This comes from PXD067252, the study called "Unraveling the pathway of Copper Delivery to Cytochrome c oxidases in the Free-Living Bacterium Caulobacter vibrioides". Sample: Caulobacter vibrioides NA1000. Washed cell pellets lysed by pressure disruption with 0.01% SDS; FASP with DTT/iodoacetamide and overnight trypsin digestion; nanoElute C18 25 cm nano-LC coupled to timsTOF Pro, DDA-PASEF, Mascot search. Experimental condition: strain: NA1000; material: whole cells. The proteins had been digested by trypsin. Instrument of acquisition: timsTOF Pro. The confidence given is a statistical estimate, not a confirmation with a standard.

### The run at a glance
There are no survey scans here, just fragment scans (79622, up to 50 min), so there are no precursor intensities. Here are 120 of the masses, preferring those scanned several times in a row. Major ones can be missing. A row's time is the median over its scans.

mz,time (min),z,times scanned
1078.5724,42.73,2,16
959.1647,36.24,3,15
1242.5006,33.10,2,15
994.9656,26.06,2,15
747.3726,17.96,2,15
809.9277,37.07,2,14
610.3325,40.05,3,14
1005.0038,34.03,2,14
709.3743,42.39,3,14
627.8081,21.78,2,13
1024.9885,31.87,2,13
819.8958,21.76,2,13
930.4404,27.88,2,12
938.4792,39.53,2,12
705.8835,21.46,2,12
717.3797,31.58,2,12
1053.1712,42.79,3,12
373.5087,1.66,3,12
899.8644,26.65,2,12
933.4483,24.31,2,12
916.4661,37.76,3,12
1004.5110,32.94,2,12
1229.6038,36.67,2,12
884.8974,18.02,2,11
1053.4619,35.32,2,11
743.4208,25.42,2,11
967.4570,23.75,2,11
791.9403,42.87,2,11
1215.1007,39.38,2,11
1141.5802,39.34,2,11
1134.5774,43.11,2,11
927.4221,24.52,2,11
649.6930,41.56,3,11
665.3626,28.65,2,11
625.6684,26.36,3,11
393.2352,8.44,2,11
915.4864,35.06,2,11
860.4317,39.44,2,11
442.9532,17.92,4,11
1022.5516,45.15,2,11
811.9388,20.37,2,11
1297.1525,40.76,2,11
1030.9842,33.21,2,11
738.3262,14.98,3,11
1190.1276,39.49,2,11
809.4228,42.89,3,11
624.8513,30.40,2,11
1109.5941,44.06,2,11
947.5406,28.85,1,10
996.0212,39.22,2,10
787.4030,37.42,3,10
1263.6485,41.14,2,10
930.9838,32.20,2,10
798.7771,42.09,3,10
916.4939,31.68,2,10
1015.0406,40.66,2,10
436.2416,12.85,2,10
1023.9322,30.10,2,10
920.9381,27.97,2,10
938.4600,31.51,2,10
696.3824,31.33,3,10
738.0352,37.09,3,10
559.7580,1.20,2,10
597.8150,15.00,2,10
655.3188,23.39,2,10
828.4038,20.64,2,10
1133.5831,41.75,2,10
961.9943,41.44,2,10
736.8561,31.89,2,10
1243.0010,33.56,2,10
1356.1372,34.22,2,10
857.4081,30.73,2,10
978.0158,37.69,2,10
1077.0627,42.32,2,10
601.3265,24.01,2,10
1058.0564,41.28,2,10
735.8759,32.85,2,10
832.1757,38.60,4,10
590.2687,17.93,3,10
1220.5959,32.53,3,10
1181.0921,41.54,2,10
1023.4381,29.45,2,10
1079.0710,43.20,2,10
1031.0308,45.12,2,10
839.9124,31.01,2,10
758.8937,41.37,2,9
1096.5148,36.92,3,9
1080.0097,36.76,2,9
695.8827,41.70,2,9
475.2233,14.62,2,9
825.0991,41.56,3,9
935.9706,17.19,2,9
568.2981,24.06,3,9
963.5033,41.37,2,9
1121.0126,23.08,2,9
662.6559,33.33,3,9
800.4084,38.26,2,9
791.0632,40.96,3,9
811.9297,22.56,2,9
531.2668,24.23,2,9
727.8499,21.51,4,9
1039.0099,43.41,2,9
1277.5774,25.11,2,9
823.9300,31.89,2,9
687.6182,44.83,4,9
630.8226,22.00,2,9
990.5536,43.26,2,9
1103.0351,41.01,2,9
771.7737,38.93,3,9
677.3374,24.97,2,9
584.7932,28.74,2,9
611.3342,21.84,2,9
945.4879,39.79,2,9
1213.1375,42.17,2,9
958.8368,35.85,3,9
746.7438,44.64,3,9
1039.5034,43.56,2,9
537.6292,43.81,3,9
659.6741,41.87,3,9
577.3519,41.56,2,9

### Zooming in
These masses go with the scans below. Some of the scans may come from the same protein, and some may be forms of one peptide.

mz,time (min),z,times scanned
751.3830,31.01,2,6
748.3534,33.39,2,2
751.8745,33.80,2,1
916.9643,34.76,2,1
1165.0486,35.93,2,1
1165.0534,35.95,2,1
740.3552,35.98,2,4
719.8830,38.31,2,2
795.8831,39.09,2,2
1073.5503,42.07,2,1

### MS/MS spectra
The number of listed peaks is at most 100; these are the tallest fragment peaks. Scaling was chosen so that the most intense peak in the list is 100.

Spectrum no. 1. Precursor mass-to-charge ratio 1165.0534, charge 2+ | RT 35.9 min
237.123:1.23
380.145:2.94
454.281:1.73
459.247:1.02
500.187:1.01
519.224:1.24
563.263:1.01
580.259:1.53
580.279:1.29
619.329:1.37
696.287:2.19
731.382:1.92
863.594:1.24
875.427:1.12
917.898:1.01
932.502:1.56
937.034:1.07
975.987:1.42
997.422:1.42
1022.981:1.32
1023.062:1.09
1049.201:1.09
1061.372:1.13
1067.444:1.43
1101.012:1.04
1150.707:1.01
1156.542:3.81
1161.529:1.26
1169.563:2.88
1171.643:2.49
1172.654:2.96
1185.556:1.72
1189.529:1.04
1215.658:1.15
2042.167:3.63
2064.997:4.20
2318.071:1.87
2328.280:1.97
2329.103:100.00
Rank 1: TYDVTN(+0.98)SVDAPYASINYHIGK [0.75]
Protein: TonB-dependent receptor (CCNA_03248, A0A0H3CB68), if the peptide is right
Fragment assignments: y4 454.28; y6 731.38; y16^2+ 875.43; y19 2065.00; b3 380.15; b5 580.26; b10 1067.44; a2 237.12; parent-NH3^2+ 1156.54; parent 2329.10

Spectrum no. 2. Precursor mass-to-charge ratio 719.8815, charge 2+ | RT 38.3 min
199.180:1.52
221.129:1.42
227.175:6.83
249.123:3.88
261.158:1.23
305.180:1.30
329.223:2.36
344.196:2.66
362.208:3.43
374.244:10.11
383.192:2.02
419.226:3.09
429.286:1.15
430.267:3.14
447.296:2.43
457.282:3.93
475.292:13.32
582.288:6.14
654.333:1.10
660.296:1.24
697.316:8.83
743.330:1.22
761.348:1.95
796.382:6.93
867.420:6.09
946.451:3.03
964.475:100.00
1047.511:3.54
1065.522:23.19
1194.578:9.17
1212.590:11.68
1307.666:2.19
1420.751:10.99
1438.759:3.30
Rank 1: LLFTPAVDYNTGK [0.99]
Protein: TonB-dependent receptor (CCNA_03248, A0A0H3CB68)
Fragment assignments: y3 305.18; y4 419.23; y5 582.29; y6 697.32; y7 796.38; y8 867.42; y9 964.48; y10 1065.52; y11 1212.59; b2 227.18; b3 374.24; b4 475.29; y10-H2O 1047.51; y11-H2O 1194.58; y12-H2O 1307.67; y12-H2O^2+ 654.33; b4-H2O 457.28; a2 199.18; a4 447.30; parent 1438.76; int. FT-CO 221.13; int. FT 249.12; int. LF 261.16; int. LFT-H2O 344.20; int. LFT 362.21; int. PAVD 383.19; int. PAVDYN 660.30

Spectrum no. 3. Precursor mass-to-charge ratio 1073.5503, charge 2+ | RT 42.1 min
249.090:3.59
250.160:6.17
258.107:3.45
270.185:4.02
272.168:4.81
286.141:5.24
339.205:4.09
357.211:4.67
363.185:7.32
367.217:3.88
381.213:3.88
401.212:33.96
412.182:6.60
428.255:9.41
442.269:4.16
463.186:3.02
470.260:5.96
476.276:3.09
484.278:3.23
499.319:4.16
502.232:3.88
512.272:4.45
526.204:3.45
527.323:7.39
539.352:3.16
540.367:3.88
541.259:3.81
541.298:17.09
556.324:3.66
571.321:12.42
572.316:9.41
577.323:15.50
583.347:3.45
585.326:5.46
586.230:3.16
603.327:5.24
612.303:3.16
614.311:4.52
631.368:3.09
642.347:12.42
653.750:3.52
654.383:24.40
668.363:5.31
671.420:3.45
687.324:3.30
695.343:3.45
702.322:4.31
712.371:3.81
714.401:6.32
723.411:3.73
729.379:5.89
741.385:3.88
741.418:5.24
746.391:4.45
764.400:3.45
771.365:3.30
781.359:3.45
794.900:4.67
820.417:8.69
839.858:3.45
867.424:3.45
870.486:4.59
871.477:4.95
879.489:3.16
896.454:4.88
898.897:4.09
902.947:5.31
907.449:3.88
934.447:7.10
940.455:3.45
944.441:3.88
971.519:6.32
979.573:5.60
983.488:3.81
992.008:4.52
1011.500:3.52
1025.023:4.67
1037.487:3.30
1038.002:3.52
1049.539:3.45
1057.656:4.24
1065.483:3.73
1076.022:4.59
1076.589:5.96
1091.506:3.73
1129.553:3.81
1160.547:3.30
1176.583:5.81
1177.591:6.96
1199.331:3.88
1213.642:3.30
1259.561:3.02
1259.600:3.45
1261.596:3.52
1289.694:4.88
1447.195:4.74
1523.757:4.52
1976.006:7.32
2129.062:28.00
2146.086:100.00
Rank 1: VASVGLDSQIELNGWTISEK [0.90]
Protein: TonB-dependent receptor (CCNA_03248, A0A0H3CB68)
Fragment assignments: y3 363.19; y4 476.28; y5 577.32; y7 820.42; y8 934.45; y10 1176.58; y11 1289.69; y18 1976.01; b4 357.21; b6 527.32; b7 642.35; b8 729.38; b4-H2O 339.21; y10 iso1 1177.59
Likely interfering peptide: LVADAAISFTDNC(+57.02)VVGIEPR, charge 2, m/z 1074.04; its peaks: y3 401.21; b5 470.26; b6 541.30; y5 571.32; b7 654.38; b8 741.42; y11 1259.60

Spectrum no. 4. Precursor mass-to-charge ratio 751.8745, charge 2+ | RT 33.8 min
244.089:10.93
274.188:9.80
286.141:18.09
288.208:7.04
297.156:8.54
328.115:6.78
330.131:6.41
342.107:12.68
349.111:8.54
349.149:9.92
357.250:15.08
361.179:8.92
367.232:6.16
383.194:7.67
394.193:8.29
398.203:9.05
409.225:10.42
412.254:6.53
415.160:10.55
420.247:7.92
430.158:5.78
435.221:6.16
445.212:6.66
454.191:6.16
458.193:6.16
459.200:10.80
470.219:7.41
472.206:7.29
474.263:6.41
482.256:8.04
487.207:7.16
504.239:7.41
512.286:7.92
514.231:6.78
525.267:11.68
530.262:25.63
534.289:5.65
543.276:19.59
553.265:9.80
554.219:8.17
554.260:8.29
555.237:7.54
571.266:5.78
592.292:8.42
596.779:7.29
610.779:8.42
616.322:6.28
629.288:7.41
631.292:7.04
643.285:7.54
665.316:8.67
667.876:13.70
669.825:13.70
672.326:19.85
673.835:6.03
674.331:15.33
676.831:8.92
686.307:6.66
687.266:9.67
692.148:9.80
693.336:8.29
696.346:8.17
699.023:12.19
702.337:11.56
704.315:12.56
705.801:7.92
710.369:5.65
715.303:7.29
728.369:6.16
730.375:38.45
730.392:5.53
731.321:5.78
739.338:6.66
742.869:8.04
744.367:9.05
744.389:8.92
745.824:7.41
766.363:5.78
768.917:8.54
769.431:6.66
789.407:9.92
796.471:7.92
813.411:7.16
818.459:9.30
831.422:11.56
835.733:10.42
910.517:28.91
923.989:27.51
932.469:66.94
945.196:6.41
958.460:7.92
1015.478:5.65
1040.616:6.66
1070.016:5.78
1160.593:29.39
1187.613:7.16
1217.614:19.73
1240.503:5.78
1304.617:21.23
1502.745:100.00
Rank 1: VGEGN(+0.98)LTTTVGYYK [0.99]
Protein: TonB-dependent receptor (CCNA_03248, A0A0H3CB68)
Fragment assignments: y4 530.26; y6 730.38; y7 831.42; y8 932.47; y10 1160.59; y11 1217.61; y12^2+ 673.84; y13^2+ 702.34; b3 286.14; b5 458.19; b6 571.27; b7 672.33; y7-H2O 813.41; y12-NH3^2+ 665.32; y13-H2O^2+ 693.34; b6-H2O 553.27; a6 543.28; parent-H2O^2+ 742.87; parent 1502.75

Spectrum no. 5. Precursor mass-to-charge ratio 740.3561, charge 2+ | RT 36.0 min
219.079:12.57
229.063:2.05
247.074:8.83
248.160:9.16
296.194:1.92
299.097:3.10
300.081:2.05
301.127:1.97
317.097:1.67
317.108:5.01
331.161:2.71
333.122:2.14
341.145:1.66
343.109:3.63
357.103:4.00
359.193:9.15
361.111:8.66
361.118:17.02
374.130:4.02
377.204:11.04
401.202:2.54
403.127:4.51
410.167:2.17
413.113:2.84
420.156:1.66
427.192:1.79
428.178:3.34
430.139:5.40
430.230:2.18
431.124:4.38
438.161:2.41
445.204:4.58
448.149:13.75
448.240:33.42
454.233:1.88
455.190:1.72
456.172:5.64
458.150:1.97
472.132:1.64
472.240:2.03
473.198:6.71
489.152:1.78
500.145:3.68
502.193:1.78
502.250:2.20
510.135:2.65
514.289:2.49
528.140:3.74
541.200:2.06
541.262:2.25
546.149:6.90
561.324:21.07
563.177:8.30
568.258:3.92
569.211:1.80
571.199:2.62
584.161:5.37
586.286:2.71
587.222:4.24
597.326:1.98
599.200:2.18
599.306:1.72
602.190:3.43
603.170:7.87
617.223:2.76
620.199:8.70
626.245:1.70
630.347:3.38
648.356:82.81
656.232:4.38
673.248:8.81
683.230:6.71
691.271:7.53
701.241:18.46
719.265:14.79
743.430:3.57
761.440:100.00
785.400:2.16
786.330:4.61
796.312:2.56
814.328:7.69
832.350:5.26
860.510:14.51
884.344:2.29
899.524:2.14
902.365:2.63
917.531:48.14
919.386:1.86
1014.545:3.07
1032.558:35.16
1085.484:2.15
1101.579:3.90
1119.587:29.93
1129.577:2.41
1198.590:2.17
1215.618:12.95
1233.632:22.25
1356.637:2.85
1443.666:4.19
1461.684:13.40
Rank 1: DMNSDGVISLAETK [0.99]
Protein: TonB-dependent receptor (CCNA_03248, A0A0H3CB68)
Fragment assignments: y2 248.16; y3 377.20; y4 448.24; y5 561.32; y6 648.36; y7 761.44; y8 860.51; y9 917.53; y10 1032.56; y11 1119.59; y12 1233.63; b2 247.07; b3 361.12; b4 448.15; b5 563.18; b6 620.20; b7 719.27; b8 832.35; b9 919.39; y3-H2O 359.19; y4-H2O 430.23; y6-H2O 630.35; y7-H2O 743.43; y9-H2O 899.52; y10-H2O 1014.55; y11-H2O 1101.58; y12-H2O 1215.62; b2-H2O 229.06; b3-H2O 343.11; b4-H2O 430.14; b4-NH3 431.12; b5-NH3 546.15; b6-H2O 602.19; b6-NH3 603.17; b11-H2O 1085.48; a2 219.08; a3 333.12; a4 420.16; a7 691.27; int. NSD-H2O 299.10; int. NSD 317.11; int. NSDG 374.13; int. SLAE 401.20

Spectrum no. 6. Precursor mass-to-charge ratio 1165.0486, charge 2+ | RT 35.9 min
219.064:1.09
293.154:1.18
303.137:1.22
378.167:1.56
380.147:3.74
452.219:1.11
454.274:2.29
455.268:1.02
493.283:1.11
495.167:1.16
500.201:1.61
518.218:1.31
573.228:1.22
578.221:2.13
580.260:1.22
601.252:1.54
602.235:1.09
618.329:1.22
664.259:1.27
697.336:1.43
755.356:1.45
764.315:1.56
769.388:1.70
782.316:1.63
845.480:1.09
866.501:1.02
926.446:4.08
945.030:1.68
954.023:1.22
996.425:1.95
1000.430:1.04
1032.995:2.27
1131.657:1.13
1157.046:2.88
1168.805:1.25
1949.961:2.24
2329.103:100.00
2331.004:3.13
Rank 1: TYDVTN(+0.98)SVDAPYASINYHIGK [0.80]
Protein: TonB-dependent receptor (CCNA_03248, A0A0H3CB68), if the peptide is right
Fragment assignments: y4 454.27; y18 1949.96; y19^2+ 1033.00; b3 380.15; b5 580.26; b7 782.32; b9 996.43; b7-H2O 764.32; parent 2329.10

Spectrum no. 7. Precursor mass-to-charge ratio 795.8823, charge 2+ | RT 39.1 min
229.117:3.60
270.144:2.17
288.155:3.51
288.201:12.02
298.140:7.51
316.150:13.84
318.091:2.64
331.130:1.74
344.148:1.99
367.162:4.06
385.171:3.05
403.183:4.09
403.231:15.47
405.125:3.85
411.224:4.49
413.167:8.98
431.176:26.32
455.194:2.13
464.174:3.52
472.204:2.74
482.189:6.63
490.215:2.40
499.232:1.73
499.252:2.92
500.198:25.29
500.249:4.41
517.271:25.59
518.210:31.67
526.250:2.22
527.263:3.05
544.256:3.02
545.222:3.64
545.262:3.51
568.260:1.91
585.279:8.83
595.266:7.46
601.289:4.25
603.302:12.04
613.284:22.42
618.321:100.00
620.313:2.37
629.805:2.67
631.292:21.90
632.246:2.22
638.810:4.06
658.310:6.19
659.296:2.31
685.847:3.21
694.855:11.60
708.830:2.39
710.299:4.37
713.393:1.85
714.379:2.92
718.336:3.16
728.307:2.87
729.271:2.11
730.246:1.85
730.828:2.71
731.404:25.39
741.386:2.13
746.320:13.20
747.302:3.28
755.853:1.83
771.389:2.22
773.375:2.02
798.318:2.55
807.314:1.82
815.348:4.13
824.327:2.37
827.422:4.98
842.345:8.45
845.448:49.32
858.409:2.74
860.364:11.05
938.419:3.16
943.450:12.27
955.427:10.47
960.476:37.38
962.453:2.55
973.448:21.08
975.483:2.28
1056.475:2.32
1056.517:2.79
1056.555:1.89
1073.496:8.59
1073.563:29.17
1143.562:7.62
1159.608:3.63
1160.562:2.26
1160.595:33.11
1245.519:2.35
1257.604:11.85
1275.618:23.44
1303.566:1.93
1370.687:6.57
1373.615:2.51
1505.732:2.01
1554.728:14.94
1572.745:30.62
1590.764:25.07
Rank 1: SDIDSLDNITNDLR [0.99]
Protein: TonB-dependent receptor (CCNA_03248, A0A0H3CB68)
Fragment assignments: y2 288.20; y3 403.23; y4 517.27; y5 618.32; y6 731.40; y7 845.45; y8 960.48; y9 1073.56; y10 1160.60; y11 1275.62; y12^2+ 694.86; b3 316.15; b4 431.18; b5 518.21; b6 631.29; b7 746.32; b8 860.36; b9 973.45; b12 1303.57; y4-NH3 500.25; y5-NH3 601.29; y6-H2O 713.39; y6-NH3 714.38; y8-NH3 943.45; y10-NH3 1143.56; y11-H2O 1257.60; y11-NH3^2+ 629.81; y12-H2O 1370.69; y12-H2O^2+ 685.85; b3-H2O 298.14; b4-H2O 413.17; b5-H2O 500.20; b6-H2O 613.28; b7-H2O 728.31; b10-H2O 1056.48; a3 288.16; a4 403.18; a5 490.22; a6 603.30; parent 1590.76; int. DI 229.12; int. DID 344.15

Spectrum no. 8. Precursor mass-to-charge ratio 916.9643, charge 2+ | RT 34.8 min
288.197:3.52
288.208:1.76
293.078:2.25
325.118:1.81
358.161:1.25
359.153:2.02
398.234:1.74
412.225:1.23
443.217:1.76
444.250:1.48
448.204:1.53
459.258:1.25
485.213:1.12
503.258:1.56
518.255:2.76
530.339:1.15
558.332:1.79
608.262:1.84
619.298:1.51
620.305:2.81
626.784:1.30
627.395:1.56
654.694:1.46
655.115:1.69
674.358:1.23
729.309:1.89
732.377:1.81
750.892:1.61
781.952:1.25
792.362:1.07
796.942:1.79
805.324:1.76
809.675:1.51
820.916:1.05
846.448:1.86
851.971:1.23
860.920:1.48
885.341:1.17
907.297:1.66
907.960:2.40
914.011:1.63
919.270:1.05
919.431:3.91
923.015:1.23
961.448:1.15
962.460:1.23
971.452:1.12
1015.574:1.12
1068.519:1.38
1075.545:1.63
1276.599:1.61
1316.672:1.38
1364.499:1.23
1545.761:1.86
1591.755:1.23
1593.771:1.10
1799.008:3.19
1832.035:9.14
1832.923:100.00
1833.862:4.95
Rank 1: IKSDIDSLDNITN(+0.98)DLR [0.80]
Protein: TonB-dependent receptor (CCNA_03248, A0A0H3CB68), if the peptide is right
Fragment assignments: y2 288.21; y4 518.26; y5 619.30; y6 732.38; y7 846.45; y8 961.45; y11 1276.60; y14 1591.76; b4 444.25; b15-H2O^2+ 820.92; parent-H2O^2+ 907.96; parent 1832.92; y8 iso1 962.46

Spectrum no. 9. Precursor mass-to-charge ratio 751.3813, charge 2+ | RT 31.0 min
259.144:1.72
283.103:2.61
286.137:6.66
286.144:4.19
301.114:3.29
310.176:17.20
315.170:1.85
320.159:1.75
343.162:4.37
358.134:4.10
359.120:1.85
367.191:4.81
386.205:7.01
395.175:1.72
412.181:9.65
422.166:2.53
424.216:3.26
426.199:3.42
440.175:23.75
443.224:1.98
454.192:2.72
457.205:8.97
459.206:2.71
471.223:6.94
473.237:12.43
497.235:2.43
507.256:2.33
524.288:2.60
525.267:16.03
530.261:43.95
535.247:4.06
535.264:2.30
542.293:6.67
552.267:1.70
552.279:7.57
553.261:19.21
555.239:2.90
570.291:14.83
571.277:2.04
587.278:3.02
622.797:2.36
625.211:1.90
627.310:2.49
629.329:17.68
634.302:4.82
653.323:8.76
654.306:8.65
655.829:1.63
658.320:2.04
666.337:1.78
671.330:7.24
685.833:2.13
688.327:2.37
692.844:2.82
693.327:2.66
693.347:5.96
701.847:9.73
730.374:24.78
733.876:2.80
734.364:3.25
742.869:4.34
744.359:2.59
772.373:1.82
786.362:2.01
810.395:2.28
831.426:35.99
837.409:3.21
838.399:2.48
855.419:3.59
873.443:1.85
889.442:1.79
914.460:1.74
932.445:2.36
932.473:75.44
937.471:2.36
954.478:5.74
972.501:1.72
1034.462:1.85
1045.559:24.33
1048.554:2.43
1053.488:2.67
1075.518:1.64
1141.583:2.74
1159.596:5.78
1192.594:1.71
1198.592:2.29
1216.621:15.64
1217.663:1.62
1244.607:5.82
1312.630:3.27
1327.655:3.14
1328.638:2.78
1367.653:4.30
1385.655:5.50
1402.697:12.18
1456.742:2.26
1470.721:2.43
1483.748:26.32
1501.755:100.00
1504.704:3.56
Compared with scan 4, the neutral mass is about 0.99 Da lighter. The peaks in common include that scan's b3, y4, y6, y7 and y8. Moved by the same mass: that scan's b5 to 457.21, b6 to 570.29, b7 to 671.33, y10 to 1159.60, y11 to 1216.62.
Rank 1: VGEGNLTTTVGYYK [0.99]
Protein: TonB-dependent receptor (CCNA_03248, A0A0H3CB68)
Fragment assignments: y2 310.18; y3 473.24; y4 530.26; y5 629.33; y6 730.37; y7 831.43; y8 932.47; y9 1045.56; y10 1159.60; y11 1216.62; y13 1402.70; y13^2+ 701.85; b3 286.14; b4 343.16; b5 457.21; b6 570.29; b7 671.33; b10 972.50; b12 1192.59; y8-H2O 914.46; y10-H2O 1141.58; y12-H2O 1327.66; y12-NH3 1328.64; y13-NH3 1385.66; y13-H2O^2+ 692.84; y13-NH3^2+ 693.33; b5-NH3 440.18; b6-H2O 552.28; b6-NH3 553.26; b7-H2O 653.32; b7-NH3 654.31; b9-H2O 855.42; a6 542.29; parent-NH3^2+ 742.87; parent 1501.76; int. EGN-H2O 283.10; int. EGN 301.11; int. VGY 320.16; int. GEGN 358.13; int. GNLT 386.21

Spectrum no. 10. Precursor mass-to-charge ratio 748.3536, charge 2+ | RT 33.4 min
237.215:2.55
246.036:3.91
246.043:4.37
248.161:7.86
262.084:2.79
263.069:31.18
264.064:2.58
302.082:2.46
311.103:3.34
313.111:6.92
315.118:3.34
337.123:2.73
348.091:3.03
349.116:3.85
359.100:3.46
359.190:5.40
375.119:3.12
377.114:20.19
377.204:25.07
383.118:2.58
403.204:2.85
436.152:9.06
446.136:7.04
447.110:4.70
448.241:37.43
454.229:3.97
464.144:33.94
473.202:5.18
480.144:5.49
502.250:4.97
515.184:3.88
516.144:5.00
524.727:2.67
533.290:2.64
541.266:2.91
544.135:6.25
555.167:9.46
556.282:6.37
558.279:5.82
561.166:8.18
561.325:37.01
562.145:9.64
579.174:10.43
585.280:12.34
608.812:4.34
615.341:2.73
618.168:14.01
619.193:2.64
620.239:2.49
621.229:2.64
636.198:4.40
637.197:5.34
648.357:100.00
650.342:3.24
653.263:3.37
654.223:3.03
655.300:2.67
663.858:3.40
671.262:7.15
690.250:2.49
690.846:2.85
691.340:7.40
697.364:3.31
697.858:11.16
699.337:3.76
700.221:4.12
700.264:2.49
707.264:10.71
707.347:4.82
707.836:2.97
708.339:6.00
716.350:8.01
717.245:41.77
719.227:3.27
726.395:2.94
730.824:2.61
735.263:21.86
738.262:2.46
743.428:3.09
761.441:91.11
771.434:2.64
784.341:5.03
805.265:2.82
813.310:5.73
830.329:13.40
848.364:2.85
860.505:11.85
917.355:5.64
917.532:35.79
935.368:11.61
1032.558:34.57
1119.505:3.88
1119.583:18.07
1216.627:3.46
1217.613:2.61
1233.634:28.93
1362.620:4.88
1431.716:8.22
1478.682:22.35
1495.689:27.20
Compared with scan 5, the neutral mass is about 16.00 Da heavier. The peaks in common include scan 5's y5, y6, y7, y8, y9, y10, y11 and y12. Moved by the same mass: that scan's b2 to 263.07, b3 to 377.11, b4 to 464.14, b5 to 579.17, b6 to 636.20.
Rank 1: DM(+15.99)NSDGVISLAETK [0.99]
Protein: TonB-dependent receptor (CCNA_03248, A0A0H3CB68)
Fragment assignments: y2 248.16; y3 377.20; y4 448.24; y5 561.33; y6 648.36; y7 761.44; y8 860.51; y9 917.53; y10 1032.56; y11 1119.58; y12 1233.63; y13^2+ 690.85; b2 263.07; b3 377.11; b4 464.14; b5 579.17; b6 636.20; b7 735.26; b9 935.37; b11 1119.51; y3-H2O 359.19; y7-H2O 743.43; y12-NH3^2+ 608.81; b3-H2O 359.10; b4-H2O 446.14; b5-H2O 561.17; b5-NH3 562.15; b7-CH4SO 671.26; b7-H2O 717.25; b8-H2O 830.33; b9-H2O 917.36; a3 349.12; a4 436.15; a7 707.26; parent-CH4SO^2+ 716.35; parent 1495.69; int. M(+15.99)N 262.08

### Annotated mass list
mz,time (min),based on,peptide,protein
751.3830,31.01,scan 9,VGEGNLTTTVGYYK,TonB-dependent receptor (A0A0H3CB68)
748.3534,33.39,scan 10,DM(+15.99)NSDGVISLAETK,TonB-dependent receptor (A0A0H3CB68)
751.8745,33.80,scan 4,VGEGN(+0.98)LTTTVGYYK,TonB-dependent receptor (A0A0H3CB68)
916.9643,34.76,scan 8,IKSDIDSLDNITN(+0.98)DLR (uncertain),"TonB-dependent receptor (A0A0H3CB68), if the peptide is right"
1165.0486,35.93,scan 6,TYDVTN(+0.98)SVDAPYASINYHIGK (uncertain),"TonB-dependent receptor (A0A0H3CB68), if the peptide is right"
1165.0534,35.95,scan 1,TYDVTN(+0.98)SVDAPYASINYHIGK (uncertain),"TonB-dependent receptor (A0A0H3CB68), if the peptide is right"
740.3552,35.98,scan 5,DMNSDGVISLAETK,TonB-dependent receptor (A0A0H3CB68)
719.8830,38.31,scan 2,LLFTPAVDYNTGK,TonB-dependent receptor (A0A0H3CB68)
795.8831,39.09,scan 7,SDIDSLDNITNDLR,TonB-dependent receptor (A0A0H3CB68)
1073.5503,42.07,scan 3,VASVGLDSQIELNGWTISEK,TonB-dependent receptor (A0A0H3CB68)

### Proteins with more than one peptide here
- Scans 2, 3, 4, 5, 7, 9 and 10: 5 peptides of TonB-dependent receptor (CCNA_03248, A0A0H3CB68). These scans cover residues 325-344, 411-424, 431-444, 553-566 and 616-628 of its 837 residues. Scans 1, 6 and 8 may belong here too.